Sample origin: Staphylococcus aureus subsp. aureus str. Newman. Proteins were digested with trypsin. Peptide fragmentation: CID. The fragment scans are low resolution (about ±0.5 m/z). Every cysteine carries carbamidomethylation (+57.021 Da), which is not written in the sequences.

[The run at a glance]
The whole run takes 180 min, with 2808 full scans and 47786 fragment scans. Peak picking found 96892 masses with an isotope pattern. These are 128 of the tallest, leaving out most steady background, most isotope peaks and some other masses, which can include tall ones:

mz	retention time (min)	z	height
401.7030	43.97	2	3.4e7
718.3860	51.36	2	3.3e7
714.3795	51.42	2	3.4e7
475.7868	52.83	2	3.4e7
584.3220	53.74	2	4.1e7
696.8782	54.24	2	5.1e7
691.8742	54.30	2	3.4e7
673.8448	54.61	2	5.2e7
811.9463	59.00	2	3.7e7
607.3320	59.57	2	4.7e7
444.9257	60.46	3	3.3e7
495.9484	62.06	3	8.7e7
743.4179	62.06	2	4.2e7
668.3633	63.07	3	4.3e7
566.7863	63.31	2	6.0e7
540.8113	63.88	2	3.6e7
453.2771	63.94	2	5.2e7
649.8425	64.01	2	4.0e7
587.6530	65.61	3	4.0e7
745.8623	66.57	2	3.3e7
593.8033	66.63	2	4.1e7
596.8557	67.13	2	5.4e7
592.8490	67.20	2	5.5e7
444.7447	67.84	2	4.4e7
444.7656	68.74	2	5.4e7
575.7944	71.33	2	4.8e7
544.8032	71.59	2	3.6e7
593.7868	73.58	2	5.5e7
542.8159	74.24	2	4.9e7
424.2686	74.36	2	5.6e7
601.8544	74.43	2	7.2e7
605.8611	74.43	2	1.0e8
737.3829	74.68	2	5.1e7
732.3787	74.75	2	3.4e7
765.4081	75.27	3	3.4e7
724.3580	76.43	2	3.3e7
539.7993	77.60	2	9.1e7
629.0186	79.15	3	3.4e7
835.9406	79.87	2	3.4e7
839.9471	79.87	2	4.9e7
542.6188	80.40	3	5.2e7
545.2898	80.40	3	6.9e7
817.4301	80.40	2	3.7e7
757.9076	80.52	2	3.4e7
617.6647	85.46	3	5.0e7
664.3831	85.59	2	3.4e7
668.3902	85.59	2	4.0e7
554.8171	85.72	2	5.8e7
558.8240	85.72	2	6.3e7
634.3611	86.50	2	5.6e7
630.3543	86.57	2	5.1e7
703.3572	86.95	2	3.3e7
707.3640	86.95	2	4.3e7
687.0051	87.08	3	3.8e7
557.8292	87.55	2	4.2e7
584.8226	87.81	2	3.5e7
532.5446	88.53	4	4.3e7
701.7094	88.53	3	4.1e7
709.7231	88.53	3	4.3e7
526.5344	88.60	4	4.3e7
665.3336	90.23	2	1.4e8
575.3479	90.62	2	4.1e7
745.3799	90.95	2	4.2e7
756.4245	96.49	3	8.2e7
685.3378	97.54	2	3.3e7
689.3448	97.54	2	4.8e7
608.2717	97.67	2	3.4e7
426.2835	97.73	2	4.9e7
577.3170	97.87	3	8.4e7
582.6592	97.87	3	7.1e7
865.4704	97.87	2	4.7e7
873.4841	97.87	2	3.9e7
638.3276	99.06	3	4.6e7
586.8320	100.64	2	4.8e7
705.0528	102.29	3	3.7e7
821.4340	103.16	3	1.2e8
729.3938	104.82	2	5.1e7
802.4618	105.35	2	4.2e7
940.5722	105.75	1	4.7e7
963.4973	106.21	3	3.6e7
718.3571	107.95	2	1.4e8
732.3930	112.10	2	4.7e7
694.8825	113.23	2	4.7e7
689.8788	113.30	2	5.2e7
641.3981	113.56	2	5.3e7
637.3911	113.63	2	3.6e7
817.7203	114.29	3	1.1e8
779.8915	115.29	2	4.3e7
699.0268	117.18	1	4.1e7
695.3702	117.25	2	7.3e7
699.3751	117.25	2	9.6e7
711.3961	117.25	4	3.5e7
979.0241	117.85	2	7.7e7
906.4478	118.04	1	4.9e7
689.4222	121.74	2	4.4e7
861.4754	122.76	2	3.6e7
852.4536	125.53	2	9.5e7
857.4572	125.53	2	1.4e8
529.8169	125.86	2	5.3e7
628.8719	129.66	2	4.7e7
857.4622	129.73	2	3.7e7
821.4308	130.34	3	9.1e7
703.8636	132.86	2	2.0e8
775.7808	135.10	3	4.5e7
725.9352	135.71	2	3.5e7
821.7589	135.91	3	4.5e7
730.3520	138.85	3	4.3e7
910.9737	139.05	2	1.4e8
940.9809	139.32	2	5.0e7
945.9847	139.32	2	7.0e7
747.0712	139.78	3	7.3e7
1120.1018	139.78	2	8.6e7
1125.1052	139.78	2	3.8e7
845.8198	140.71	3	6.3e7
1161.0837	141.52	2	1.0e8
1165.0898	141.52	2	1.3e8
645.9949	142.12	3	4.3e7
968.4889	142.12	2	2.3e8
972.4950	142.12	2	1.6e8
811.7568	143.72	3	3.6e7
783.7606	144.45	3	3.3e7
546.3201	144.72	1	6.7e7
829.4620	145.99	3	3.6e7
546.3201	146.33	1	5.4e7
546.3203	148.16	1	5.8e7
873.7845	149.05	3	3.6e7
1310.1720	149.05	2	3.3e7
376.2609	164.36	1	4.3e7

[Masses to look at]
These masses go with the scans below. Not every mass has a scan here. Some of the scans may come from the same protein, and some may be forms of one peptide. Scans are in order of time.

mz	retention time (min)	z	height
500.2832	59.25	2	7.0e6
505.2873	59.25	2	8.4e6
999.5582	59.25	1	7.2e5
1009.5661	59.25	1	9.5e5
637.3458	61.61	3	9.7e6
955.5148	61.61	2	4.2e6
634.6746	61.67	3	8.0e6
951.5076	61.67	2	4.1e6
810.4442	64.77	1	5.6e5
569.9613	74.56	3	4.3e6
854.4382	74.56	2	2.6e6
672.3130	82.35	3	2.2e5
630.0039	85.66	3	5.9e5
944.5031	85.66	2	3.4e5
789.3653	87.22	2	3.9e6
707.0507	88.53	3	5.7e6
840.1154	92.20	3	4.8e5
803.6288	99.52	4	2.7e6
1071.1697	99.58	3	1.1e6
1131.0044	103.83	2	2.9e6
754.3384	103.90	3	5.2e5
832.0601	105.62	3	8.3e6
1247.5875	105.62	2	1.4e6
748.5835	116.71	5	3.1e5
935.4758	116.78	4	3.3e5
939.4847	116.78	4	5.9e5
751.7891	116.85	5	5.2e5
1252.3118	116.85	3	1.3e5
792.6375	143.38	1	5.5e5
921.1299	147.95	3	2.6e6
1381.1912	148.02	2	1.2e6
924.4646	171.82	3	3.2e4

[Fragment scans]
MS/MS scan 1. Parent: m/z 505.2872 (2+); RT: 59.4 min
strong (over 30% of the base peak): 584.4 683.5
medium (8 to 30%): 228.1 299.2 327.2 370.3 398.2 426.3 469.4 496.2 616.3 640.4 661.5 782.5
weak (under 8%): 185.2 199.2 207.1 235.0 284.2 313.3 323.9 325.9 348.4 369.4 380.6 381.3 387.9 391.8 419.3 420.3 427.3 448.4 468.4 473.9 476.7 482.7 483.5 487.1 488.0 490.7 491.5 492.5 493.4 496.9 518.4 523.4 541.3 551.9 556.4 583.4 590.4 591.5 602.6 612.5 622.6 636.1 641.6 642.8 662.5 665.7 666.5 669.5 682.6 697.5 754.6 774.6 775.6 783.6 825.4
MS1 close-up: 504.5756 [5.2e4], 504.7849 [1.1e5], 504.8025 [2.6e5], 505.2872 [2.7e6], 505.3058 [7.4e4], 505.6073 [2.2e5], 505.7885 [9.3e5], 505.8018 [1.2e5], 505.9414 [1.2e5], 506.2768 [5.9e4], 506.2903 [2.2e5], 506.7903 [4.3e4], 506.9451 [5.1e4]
Ranking:
1) GGLVVDVGQR[+10.0083] (very high)
From: Small ribosomal subunit protein bS1 (rpsA, Q99U14)
Peaks accounted for: y6 (683.5), y5 (584.4), b5 (426.3), b4 (327.2), y3 (370.3), y7 (782.5), b7 (640.4), a4 (299.2), b3 (228.1), precursor-H2O(2+) (496.2), y4 (469.4), y7(2+) (391.8), b8 (697.5), y8(2+) (448.4), b6 (541.3), b9 (825.4), y2 (313.3), y7+i (783.6), b5+i (427.3), b7+i (641.6)

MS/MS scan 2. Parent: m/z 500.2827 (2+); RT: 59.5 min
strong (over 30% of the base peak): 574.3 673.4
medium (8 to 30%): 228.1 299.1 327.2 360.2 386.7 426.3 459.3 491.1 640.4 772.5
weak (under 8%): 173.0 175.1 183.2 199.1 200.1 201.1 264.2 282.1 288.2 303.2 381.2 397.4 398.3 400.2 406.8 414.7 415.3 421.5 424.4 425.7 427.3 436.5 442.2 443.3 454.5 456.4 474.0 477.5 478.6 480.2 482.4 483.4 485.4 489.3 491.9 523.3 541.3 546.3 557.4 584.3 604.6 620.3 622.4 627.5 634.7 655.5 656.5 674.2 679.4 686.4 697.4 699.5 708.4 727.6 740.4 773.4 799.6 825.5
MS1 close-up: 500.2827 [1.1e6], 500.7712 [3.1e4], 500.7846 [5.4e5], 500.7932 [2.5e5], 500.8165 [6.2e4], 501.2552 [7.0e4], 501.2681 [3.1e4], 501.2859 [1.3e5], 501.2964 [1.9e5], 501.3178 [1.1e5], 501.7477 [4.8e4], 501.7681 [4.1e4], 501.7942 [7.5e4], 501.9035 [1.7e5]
Relative to scan 1, this peptide measures about 10.01 Da lighter. The peaks in common include scan 1's b3, b4, b5, b6, b7, b8 and b9. Shifted by that mass: scan 1's y2 to 303.2, y3 to 360.2, y4 to 459.3, y5 to 574.3, y6 to 673.4.
Ranking:
1) GGLVVDVGQR (very high)
From: Small ribosomal subunit protein bS1 (rpsA, Q99U14)
Peaks accounted for: y6 (673.4), y5 (574.3), b4 (327.2), y3 (360.2), y7 (772.5), b5 (426.3), b7 (640.4), b3 (228.1), a4 (299.1), precursor-H2O(2+) (491.1), y7(2+) (386.7), y4 (459.3), b8 (697.4), a5 (398.3), y2 (303.2), y8(2+) (443.3), b6 (541.3), b9 (825.5), y7+i (773.4), b6-H2O (523.3), y6-NH3 (656.5), y6+i (674.2), b5+i (427.3)

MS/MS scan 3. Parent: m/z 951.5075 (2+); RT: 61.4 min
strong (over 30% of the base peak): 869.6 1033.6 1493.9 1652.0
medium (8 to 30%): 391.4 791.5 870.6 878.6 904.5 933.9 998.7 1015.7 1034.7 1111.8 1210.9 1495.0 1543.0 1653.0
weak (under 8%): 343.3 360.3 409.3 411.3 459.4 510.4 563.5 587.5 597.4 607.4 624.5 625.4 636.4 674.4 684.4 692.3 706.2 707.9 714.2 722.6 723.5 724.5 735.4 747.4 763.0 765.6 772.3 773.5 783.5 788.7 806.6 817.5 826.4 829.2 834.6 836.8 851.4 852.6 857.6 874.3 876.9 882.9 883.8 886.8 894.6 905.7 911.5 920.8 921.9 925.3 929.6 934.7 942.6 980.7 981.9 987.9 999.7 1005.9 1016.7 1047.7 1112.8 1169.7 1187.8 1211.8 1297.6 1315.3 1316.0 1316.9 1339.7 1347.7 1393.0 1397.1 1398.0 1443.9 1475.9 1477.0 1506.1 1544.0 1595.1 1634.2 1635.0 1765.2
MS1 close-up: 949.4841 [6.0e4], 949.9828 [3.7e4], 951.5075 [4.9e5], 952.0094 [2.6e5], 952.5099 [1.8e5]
Ranking:
1) HIGTPGEVLEPGQQVNVK (very high)
From: Small ribosomal subunit protein bS1 (rpsA, Q99U14)
Peaks accounted for: y8 (869.6), b10 (1033.6), y14 (1493.9), y16 (1652.0), b9 (904.5), b10+i (1034.7), b10-H2O (1015.7), y8+i (870.6), y9 (998.7), y11 (1210.9), b15 (1543.0), b17(2+) (878.6), y10 (1111.8), y14+i (1495.0), y16+i (1653.0), b8 (791.5), b4-H2O (391.4), y8-NH3 (852.6), b4 (409.3), b7 (692.3), precursor-H2O(2+) (942.6), b8-H2O (773.5), y9-H2O (980.7), y3 (360.3), y4 (459.4), y11+i (1211.8), y5 (587.5), b7-H2O (674.4), y15 (1595.1), b14 (1443.9), b12-H2O (1169.7), y9-H2O+i (981.9), b15+i (1544.0), y9+i (999.7), b9+i (905.7)

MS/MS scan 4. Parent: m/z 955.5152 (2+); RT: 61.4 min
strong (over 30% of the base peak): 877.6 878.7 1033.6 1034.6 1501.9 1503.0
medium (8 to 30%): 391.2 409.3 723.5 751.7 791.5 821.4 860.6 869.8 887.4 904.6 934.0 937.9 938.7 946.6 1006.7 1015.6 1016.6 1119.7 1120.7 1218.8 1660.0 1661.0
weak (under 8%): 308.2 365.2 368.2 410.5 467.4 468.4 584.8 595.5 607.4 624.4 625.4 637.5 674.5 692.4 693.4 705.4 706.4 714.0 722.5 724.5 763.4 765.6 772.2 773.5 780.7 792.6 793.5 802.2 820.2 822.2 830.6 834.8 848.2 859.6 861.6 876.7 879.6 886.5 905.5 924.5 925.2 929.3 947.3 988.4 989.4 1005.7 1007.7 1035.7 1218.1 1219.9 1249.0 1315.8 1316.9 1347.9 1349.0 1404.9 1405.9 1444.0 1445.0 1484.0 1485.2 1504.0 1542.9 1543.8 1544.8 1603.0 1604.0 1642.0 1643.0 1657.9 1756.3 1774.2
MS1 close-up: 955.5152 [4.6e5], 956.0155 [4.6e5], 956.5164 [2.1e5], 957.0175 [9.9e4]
Relative to scan 3, the neutral mass is about 8.02 Da heavier. Shared peaks include scan 3's b4, b7, b8, b9, b10 and b15. Moved by the same mass: that scan's y3 to 368.2, y4 to 467.4, y5 to 595.5, y8 to 877.6, y9 to 1006.7.
Ranking:
1) HIGTPGEVLEPGQQVNVK[+8.0142] (very high)
From: Small ribosomal subunit protein bS1 (rpsA, Q99U14)
Peaks accounted for: y8 (877.6), b10 (1033.6), y14 (1501.9), y8+i (878.7), y14+i (1503.0), b10+i (1034.6), y16 (1660.0), y16+i (1661.0), b9 (904.6), y9 (1006.7), y10 (1119.7), b10-H2O (1015.6), y6 (723.5), b4-H2O (391.2), b8 (791.5), b10-H2O+i (1016.6), y14(2+) (751.7), y8-NH3 (860.6), y11 (1218.8), precursor-H2O(2+) (946.6), b4 (409.3), y10+i (1120.7), y16-H2O(2+) (821.4), y17(2+) (887.4), y11+i (1219.9), b13 (1315.8), b15 (1542.9), b15+i (1543.8), y6+i (724.5), y9+i (1007.7), b9-H2O (886.5), b7 (692.4), y4 (467.4), b9+i (905.5), y12 (1347.9), y3 (368.2), a10 (1005.7), y16-NH3 (1643.0), b8-H2O (773.5), y7 (780.7), y5 (595.5), y16(2+) (830.6), y16-H2O (1642.0), y12+i (1349.0), b8+i (792.6), y15 (1603.0), b13+i (1316.9), y15+i (1604.0), b3 (308.2), b7+i (693.4), y13 (1404.9), b4+i (410.5), y8-H2O (859.6), y8-NH3+i (861.6), y4+i (468.4)

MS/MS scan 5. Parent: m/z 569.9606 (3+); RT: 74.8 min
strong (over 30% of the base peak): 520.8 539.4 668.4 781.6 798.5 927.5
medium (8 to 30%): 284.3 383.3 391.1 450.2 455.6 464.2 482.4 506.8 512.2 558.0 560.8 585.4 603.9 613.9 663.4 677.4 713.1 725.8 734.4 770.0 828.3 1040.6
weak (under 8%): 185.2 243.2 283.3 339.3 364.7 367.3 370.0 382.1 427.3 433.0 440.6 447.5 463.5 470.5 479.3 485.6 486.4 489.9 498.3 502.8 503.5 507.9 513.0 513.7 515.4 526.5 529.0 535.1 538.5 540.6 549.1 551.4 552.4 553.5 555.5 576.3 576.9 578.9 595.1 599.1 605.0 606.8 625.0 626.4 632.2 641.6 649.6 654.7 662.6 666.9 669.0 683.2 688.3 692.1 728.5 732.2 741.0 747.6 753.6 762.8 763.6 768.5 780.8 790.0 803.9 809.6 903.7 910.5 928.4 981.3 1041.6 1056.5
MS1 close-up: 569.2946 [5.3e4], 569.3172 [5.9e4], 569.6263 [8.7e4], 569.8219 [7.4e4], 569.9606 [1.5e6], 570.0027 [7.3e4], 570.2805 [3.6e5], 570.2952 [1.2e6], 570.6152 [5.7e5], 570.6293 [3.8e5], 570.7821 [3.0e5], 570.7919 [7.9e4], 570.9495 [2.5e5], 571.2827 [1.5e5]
Ranking:
1) GQFHENDVIEGVVVR[+10.0083] (very high)
From: Small ribosomal subunit protein bS1 (rpsA, Q99U14)
Peaks accounted for: y6 (668.4), y5 (539.4), b9(2+) (520.8), b8 (927.5), y7 (781.6), b8(2+) (464.2), b11(2+) (613.9), y7(2+) (391.1), b13(2+) (713.1), y3 (383.3), y4 (482.4), b12(2+) (663.4), b10(2+) (585.4), y2 (284.3), b9 (1040.6), b7 (828.3), y5+i (540.6), b8+i (928.4), b9+i (1041.6), y1 (185.2)

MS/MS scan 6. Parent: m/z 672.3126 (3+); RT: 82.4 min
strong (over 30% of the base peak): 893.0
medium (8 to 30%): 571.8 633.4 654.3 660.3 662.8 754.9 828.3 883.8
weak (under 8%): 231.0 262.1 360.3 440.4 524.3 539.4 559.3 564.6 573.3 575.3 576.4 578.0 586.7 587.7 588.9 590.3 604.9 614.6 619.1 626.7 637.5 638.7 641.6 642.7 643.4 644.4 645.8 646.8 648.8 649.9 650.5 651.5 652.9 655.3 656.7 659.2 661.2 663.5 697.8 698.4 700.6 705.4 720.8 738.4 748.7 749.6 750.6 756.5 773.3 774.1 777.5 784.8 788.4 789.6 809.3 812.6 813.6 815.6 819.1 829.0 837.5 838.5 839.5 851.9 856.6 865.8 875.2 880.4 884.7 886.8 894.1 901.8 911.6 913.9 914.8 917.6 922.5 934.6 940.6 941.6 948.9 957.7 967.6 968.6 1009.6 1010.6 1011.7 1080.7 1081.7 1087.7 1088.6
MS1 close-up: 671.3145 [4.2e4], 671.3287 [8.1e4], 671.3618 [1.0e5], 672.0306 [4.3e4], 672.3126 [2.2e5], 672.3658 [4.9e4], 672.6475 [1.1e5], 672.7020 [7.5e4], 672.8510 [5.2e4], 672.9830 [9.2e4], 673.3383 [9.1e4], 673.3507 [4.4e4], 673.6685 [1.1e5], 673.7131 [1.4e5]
Ranking:
1) TEEFNESMINDIK[+8.0142]EGDK[+8.0142] (very high)
From: Small ribosomal subunit protein bS1 (rpsA, Q99U14)
Peaks accounted for: y15(2+) (893.0), y14(2+) (828.3), y13(2+) (754.9), y11(2+) (633.4), y15-H2O(2+) (883.8), b2 (231.0), y6 (705.4), y8 (934.6)

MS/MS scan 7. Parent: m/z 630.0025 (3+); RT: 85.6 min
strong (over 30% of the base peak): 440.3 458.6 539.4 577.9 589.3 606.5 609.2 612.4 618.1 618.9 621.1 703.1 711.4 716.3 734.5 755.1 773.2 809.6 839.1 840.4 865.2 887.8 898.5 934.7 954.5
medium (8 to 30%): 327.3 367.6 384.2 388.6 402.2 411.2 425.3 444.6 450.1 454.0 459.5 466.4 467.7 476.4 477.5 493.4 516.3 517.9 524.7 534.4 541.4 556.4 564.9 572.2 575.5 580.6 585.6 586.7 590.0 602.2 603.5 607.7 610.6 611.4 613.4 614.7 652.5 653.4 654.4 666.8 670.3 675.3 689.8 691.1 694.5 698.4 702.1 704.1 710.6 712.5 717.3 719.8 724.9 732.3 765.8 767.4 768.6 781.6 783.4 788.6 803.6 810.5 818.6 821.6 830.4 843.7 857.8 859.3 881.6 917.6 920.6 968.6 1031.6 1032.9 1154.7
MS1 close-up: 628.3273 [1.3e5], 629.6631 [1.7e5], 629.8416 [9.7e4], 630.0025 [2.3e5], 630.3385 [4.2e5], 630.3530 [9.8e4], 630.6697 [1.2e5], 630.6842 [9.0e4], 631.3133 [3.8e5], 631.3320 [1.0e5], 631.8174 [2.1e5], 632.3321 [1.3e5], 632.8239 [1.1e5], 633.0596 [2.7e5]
Ranking:
1) K[+8.0142]DQLLQSLNEGDVIDGK[+8.0142] (very high)
From: a variant or close relative of Small ribosomal subunit protein bS1 (rpsA, Q99U14)
Peaks accounted for: y7 (711.4), y9 (954.5), b11(2+) (618.1), b10(2+) (589.3), b5 (606.5), y8 (840.4), b6 (734.5), y5 (539.4), y14(2+) (755.1), y11(2+) (577.9), b15(2+) (839.1), b8 (934.7), y4 (440.3), y3 (327.3), b13(2+) (724.9), b4 (493.4), b7 (821.6), y6 (654.4), b12(2+) (675.3), b14(2+) (781.6), b4-NH3 (476.4), y13(2+) (698.4), y7+i (712.5), y10(2+) (534.4), y11 (1154.7)

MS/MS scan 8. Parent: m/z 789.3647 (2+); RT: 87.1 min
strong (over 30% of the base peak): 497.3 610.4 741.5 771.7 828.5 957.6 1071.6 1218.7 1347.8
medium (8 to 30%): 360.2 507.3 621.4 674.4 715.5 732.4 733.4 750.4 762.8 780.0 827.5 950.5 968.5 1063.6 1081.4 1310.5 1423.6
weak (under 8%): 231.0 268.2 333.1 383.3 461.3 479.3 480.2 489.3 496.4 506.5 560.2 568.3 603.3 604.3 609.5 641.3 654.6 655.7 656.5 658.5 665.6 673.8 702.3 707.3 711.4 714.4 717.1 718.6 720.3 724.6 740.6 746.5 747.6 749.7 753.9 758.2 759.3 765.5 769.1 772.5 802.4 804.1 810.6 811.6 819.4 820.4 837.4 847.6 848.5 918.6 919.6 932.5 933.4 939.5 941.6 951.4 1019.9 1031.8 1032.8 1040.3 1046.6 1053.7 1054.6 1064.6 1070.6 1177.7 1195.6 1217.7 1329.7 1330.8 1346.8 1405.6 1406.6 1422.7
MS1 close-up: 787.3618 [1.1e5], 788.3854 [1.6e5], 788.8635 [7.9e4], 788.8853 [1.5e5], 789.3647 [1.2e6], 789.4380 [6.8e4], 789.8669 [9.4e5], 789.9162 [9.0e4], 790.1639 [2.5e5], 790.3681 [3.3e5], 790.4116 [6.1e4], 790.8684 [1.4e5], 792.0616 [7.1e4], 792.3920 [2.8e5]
Compared with scan 6, the neutral mass is about 437.20 Da lighter. Shifted by that mass, divided by the ion's charge: scan 6's y6 to 268.2 (y2 here), y8 to 497.3 (y4 here), y15(2+) to 674.4 (y11(2+) here).
Ranking:
1) TEEFNESMINDIK[+8.0142] (very high)
From: Small ribosomal subunit protein bS1 (rpsA, Q99U14)
Peaks accounted for: y7 (828.5), y9 (1071.6), y10 (1218.7), y4 (497.3), y11 (1347.8), y5 (610.4), y8 (957.6), y6 (741.5), y11(2+) (674.4), b9 (1081.4), b11 (1310.5), b6 (750.4), b9-H2O (1063.6), b6-H2O (732.4), b12 (1423.6), b3 (360.2), b8 (968.5), b8-H2O (950.5), b5 (621.4), b4 (507.3), b5-NH3 (604.3), b7-NH3 (820.4), b7-H2O (819.4), b5-H2O (603.3), y3 (383.3), y2 (268.2), b7 (837.4), b12-NH3 (1406.6), b10 (1195.6), b12-H2O (1405.6), y8-H2O (939.5), y11-H2O (1329.7), y7-H2O (810.6), b4-H2O (489.3)

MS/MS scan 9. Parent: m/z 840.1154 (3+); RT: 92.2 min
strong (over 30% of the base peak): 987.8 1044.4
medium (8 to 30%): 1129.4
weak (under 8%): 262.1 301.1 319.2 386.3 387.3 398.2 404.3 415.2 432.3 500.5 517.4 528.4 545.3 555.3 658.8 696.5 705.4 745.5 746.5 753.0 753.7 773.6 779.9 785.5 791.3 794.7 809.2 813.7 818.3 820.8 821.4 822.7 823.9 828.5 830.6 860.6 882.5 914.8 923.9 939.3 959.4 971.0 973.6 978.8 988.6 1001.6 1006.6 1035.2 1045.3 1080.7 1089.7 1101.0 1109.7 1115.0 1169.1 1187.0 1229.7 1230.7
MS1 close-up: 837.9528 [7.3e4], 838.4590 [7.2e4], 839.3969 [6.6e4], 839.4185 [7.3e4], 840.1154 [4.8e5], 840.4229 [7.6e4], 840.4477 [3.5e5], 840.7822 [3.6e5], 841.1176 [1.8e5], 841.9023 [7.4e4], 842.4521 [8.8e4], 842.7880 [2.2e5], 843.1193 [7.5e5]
Ranking:
1) FNGIIPISQLSTHHIDSPSEVVK (very high)
From: Small ribosomal subunit protein bS1 (rpsA, Q99U14)
Peaks accounted for: y18(2+) (987.8), y19(2+) (1044.4), y21(2+) (1129.4), y7 (745.5), y18(3+) (658.8), y20(2+) (1101.0), y18-H2O(2+) (978.8), y11-H2O (1229.7), y16(2+) (882.5), y7+i (746.5), y11-H2O+i (1230.7)

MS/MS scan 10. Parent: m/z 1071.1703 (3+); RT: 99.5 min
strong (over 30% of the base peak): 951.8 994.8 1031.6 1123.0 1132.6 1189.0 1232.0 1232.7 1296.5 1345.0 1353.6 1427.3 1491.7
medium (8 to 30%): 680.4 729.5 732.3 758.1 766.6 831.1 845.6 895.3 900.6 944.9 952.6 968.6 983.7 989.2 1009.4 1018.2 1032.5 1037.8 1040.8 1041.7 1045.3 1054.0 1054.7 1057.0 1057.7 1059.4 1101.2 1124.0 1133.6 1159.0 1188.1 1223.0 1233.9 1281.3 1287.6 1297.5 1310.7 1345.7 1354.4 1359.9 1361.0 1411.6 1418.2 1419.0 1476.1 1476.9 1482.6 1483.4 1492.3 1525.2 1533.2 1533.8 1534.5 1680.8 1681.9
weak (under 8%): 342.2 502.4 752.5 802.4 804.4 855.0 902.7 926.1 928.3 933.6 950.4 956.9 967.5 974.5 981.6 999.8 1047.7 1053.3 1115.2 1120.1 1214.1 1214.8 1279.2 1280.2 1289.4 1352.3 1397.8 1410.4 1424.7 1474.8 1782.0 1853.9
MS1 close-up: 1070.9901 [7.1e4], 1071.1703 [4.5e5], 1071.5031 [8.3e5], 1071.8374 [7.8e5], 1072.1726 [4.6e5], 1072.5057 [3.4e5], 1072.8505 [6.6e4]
Against scan 6, this peptide measures about 1196.57 Da heavier. Shifted by that mass, divided by the ion's charge: that scan's y11(2+) to 1232.0 (y22(2+) here), y13(2+) to 1353.6 (y24(2+) here), y15(2+) to 1491.7 (y26(2+) here).
Ranking:
1) TEEFNESMINDIKEGDKVTGEVQQVEDK (very high)
From: Small ribosomal subunit protein bS1 (rpsA, Q99U14)
Peaks accounted for: y22(2+) (1232.0), y17(2+) or y25(3+) (951.8), y24(2+) (1353.6), y26(3+) (994.8), y10 (1132.6), y20(2+) (1123.0), y23(2+) (1296.5), y9 (1031.6), y26(2+) (1491.7), b18(2+) (1040.8), b27(2+) (1533.2), y21(2+) (1188.1), y16(2+) (895.3), y9+i (1032.5), y18(2+) (1009.4), y10+i (1133.6), y14(2+) (766.6), b25(2+) (1411.6), y15(2+) (831.1), y7 (845.6), b14 (1680.8), y12(2+) (680.4), y12 (1359.9), y27(3+) (1037.8), b26(2+) (1476.1), y6-NH3 (729.5), b14+i (1681.9), b8 (968.6), b6-H2O (732.3), b11 (1310.7), y13 (1474.8), y8 (974.5), y11-NH3 (1214.8), b3-H2O (342.2), b8-H2O (950.4)

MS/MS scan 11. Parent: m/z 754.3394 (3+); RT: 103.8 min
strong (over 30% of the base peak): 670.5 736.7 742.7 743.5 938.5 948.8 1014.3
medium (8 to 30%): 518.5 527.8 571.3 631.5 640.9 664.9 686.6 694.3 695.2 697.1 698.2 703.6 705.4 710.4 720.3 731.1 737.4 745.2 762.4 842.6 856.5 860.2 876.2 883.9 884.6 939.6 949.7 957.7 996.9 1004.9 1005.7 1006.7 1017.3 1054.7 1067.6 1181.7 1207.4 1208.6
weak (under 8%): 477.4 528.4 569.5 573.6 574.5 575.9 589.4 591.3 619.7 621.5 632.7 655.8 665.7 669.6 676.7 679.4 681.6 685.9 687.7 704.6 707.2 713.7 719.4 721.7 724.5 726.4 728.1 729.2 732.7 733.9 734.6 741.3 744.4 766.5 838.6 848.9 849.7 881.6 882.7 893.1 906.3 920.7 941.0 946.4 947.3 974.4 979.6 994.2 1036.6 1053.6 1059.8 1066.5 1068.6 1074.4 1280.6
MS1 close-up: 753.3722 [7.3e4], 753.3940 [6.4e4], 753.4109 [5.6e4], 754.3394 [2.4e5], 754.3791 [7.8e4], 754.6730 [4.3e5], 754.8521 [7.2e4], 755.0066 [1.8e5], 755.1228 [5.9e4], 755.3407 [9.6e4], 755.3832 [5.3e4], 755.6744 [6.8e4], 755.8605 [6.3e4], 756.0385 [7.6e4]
Ranking:
1) AYLENEEEDNPTIGDMIGDK[+8.0142] (very high)
From: Small ribosomal subunit protein bS1 (rpsA, Q99U14)
Peaks accounted for: y18(2+) (1014.3), b12(2+) (703.6), y10(2+) (527.8), y8 (856.5), y9 or y17(2+) (957.7), b10 (1207.4), y10 (1054.7), y5 (571.3), y6 (686.6), b10+i (1208.6), b18(2+) (996.9), b6 (720.3), b4 (477.4), b5 (591.3), y16(2+) (893.1)

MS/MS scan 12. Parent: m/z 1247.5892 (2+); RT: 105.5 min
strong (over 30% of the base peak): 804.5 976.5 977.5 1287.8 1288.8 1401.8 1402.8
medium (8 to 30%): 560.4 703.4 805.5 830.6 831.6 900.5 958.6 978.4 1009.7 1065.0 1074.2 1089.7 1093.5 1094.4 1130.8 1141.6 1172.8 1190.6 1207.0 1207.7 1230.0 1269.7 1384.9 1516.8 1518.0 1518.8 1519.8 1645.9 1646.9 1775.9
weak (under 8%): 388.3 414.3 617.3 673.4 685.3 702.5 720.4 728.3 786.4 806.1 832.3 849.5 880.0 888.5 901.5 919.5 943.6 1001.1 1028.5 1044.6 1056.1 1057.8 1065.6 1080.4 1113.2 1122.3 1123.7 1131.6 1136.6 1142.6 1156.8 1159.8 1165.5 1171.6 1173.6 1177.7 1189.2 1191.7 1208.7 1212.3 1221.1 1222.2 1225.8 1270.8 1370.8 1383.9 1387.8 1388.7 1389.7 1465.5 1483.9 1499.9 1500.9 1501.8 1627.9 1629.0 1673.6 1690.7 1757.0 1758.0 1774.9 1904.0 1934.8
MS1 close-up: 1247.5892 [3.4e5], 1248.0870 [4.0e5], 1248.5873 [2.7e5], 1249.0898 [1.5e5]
Relative to scan 11, the neutral mass is about 233.17 Da heavier. Shared peaks include that scan's b6 and b10. Moved by the same mass, divided by the ion's charge: scan 11's y5 to 804.5 (y7 here), y6 to 919.5 (y8 here), y8 to 1089.7 (y10 here), y10 to 1287.8 (y12 here), y16(2+) to 1009.7 (y18(2+) here).
Ranking:
1) AYLENEEEDNPTIGDMIGDKLK (very high)
From: Small ribosomal subunit protein bS1 (rpsA, Q99U14)
Peaks accounted for: y9 (976.5), y12 (1287.8), y13 (1401.8), y13+i (1402.8), y7 (804.5), y12+i (1288.8), y9+i (977.5), b10-NH3 or y11 (1190.6), b9 (1093.5), y10 (1089.7), y14 (1516.8), y15 (1645.9), y18(2+) (1009.7), b10 (1207.7), y20(2+) (1130.8), y15+i (1646.9), y14+i (1518.0), y5 (560.4), y12-H2O (1269.7), y19(2+) (1074.2), b9+i (1094.4), y7+i (805.5), y9-H2O (958.6), y11-H2O (1172.8), b6-NH3 (703.4), y13-NH3 (1384.9), y8 (919.5), b12-H2O (1387.8), b10+i (1208.7), b6 (720.4), y17 (1904.0), y21(2+) (1212.3), y6 (673.4), y14-NH3 (1499.9), y13-H2O (1383.9), y7-H2O (786.4), b6-H2O (702.5), y16 (1774.9), b15 (1690.7), y15-H2O+i (1629.0), y15-H2O (1627.9), b17 (1934.8), y3 (388.3), b7 (849.5)

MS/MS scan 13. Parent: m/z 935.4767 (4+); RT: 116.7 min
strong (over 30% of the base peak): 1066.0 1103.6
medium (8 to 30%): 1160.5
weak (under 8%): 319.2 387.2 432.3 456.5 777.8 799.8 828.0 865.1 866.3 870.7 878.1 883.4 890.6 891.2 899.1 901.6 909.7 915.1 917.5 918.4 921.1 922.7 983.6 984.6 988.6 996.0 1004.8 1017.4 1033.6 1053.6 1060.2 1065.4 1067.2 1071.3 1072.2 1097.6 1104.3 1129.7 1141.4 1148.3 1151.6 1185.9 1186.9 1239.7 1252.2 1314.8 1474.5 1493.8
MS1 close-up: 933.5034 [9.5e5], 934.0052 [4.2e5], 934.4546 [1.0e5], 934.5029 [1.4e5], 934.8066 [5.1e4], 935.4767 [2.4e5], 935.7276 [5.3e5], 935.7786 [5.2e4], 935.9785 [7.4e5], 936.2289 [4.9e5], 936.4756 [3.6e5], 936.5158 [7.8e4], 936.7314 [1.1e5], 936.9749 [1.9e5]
Ranking:
1) FNGIIPISQLSTHHIDSPSEVVKEGDEVEAYVTK (high)
From: Small ribosomal subunit protein bS1 (rpsA, Q99U14)
Peaks accounted for: y29(3+) (1066.0), y30(3+) (1103.6), b22(2+) (1186.9), y18(2+) (983.6)

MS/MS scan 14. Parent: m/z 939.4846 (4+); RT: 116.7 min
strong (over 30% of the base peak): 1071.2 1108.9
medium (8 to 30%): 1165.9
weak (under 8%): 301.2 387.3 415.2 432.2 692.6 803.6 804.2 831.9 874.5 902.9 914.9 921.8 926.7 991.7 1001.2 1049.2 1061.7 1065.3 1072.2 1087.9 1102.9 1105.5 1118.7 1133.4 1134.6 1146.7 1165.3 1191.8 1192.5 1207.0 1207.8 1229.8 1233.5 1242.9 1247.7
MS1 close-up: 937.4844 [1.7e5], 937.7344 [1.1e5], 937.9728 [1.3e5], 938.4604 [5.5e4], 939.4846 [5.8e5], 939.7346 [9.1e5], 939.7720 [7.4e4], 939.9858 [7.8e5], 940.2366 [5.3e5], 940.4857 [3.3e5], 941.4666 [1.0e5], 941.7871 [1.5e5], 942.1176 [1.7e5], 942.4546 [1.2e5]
Against scan 13, this peptide measures about 16.03 Da heavier. Moved by the same mass, divided by the ion's charge: that scan's y18(2+) to 991.7, y29(3+) to 1071.2, y30(3+) to 1108.9.
Ranking:
1) FNGIIPISQLSTHHIDSPSEVVK[+8.0142]EGDEVEAYVTK[+8.0142] (high)
From: Small ribosomal subunit protein bS1 (rpsA, Q99U14)
Peaks accounted for: y29(3+) (1071.2), y30(3+) (1108.9), y18(2+) (991.7), y27(3+) (1001.2), y31(3+) (1146.7), y11-H2O (1229.8)

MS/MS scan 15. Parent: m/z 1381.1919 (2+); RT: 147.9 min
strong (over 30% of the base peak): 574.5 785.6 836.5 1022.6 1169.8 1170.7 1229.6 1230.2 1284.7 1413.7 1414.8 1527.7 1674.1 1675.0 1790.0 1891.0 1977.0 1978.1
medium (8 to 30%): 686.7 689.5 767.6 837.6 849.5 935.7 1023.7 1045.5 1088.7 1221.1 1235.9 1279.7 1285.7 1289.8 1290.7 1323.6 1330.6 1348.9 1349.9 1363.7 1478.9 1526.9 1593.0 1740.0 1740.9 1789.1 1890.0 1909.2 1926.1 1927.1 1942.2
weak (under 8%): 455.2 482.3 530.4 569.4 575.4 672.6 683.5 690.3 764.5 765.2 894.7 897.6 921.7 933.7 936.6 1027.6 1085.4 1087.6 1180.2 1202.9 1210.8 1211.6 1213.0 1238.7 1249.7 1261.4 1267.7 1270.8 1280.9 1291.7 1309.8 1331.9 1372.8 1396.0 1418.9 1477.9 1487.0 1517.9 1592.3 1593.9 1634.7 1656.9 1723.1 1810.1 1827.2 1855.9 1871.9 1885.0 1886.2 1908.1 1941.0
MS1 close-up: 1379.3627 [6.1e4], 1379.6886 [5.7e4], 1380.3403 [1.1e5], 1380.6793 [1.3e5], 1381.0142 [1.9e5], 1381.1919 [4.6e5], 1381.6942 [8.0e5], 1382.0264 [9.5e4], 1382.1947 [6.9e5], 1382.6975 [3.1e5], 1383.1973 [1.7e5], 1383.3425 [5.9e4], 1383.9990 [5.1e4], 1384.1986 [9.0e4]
Ranking:
1) GFVPASLISTDFIEDFSVFDGQTIR (very high)
From: Small ribosomal subunit protein bS1 (rpsA, Q99U14)
Peaks accounted for: y17+i (1978.1), y7 (836.5), y12 (1413.7), y9 (1022.6), y14 (1674.1), y17 (1977.0), y11 (1284.7), y22(2+) (1229.6), y10 (1169.8), y16+i (1891.0), y5 (574.5), y15+i (1790.0), y12+i (1414.8), b8 (785.6), y10+i (1170.7), y14+i (1675.0), y16 (1890.0), y15 (1789.1), y9+i (1023.7), y7+i (837.6), y6 (689.5), y11+i (1285.7), b16 (1740.0), y13 (1526.9), y8 (935.7), y18(2+) (1045.5), b15 (1593.0), b18 (1926.1), b13+i (1349.9), b13 (1348.9), b11 (1088.7), b16+i (1740.9), b8-H2O (767.6), b15+i (1593.9), b18-H2O (1908.1), y8+i (936.6), y5+i (575.4), y11-NH3 (1267.7), y6+i (690.3), b14 (1477.9), y14-NH3 (1656.9)

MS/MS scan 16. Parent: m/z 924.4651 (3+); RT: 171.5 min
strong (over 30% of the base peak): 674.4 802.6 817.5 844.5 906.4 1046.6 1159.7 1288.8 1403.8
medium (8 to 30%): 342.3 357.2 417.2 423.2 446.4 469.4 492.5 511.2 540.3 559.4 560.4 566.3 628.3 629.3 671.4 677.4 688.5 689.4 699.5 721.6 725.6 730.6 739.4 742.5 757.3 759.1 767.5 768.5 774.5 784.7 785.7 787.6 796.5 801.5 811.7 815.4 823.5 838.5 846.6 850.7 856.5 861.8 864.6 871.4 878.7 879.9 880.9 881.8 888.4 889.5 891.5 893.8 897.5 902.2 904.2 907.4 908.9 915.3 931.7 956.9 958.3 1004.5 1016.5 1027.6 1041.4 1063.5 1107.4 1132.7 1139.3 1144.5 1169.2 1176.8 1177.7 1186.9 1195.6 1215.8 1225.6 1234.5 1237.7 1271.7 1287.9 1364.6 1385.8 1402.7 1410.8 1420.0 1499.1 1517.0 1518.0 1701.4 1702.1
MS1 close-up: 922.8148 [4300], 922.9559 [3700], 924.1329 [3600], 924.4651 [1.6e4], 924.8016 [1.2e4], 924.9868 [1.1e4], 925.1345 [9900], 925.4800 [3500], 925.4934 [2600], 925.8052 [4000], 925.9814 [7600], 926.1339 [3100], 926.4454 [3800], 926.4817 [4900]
Ranking:
1) GFVPASLISTDFIEDFSVFDGQTIR[+10.0083] (low)
From: Small ribosomal subunit protein bS1 (rpsA, Q99U14), if the peptide is right
Peaks accounted for: a9 (844.5), y22(2+) (1234.5), y7 (846.6), b6 (559.4), b14(2+) (739.4), y5-H2O (566.3), b23(2+) (1237.7), y6 (699.5), b8-H2O (767.5), y19(2+) (1107.4)

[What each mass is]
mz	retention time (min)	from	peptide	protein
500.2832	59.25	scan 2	GGLVVDVGQR	rpsA
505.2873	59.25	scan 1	GGLVVDVGQR[+10.0083]	rpsA
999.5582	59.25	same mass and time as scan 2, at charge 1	GGLVVDVGQR	rpsA
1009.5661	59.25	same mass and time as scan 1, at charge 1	GGLVVDVGQR[+10.0083]	rpsA
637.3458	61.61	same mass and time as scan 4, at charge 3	HIGTPGEVLEPGQQVNVK[+8.0142]	rpsA
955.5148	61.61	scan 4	HIGTPGEVLEPGQQVNVK[+8.0142]	rpsA
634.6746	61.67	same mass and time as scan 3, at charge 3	HIGTPGEVLEPGQQVNVK	rpsA
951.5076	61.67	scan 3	HIGTPGEVLEPGQQVNVK	rpsA
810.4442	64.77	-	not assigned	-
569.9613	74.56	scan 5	GQFHENDVIEGVVVR[+10.0083]	rpsA
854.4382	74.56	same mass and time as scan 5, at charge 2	GQFHENDVIEGVVVR[+10.0083]	rpsA
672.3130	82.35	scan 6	TEEFNESMINDIK[+8.0142]EGDK[+8.0142]	rpsA
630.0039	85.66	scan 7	K[+8.0142]DQLLQSLNEGDVIDGK[+8.0142]	a variant or close relative of rpsA
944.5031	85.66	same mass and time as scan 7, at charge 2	K[+8.0142]DQLLQSLNEGDVIDGK[+8.0142]	a variant or close relative of rpsA
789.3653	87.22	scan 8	TEEFNESMINDIK[+8.0142]	rpsA
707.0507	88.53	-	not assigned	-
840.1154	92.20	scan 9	FNGIIPISQLSTHHIDSPSEVVK	rpsA
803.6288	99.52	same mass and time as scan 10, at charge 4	TEEFNESMINDIKEGDKVTGEVQQVEDK	rpsA
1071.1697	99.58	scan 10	TEEFNESMINDIKEGDKVTGEVQQVEDK	rpsA
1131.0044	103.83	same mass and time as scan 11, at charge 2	AYLENEEEDNPTIGDMIGDK[+8.0142]	rpsA
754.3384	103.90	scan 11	AYLENEEEDNPTIGDMIGDK[+8.0142]	rpsA
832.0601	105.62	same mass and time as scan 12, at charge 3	AYLENEEEDNPTIGDMIGDKLK	rpsA
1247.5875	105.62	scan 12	AYLENEEEDNPTIGDMIGDKLK	rpsA
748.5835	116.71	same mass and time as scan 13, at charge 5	FNGIIPISQLSTHHIDSPSEVVKEGDEVEAYVTK	rpsA
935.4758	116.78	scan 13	FNGIIPISQLSTHHIDSPSEVVKEGDEVEAYVTK	rpsA
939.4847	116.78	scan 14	FNGIIPISQLSTHHIDSPSEVVK[+8.0142]EGDEVEAYVTK[+8.0142]	rpsA
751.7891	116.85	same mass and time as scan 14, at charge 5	FNGIIPISQLSTHHIDSPSEVVK[+8.0142]EGDEVEAYVTK[+8.0142]	rpsA
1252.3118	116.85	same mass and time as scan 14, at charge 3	FNGIIPISQLSTHHIDSPSEVVK[+8.0142]EGDEVEAYVTK[+8.0142]	rpsA
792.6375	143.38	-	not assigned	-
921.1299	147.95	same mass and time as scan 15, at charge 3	GFVPASLISTDFIEDFSVFDGQTIR	rpsA
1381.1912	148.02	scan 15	GFVPASLISTDFIEDFSVFDGQTIR	rpsA
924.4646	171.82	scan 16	GFVPASLISTDFIEDFSVFDGQTIR[+10.0083] (only a guess)	rpsA, if the peptide is right

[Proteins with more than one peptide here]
- Scans 1, 2, 3, 4, 5, 6, 7, 8, 9, 10, 11, 12, 13, 14 and 15: 12 peptides of Small ribosomal subunit protein bS1 (rpsA, Q99U14) or of its close relatives. Scan 16 may belong here too.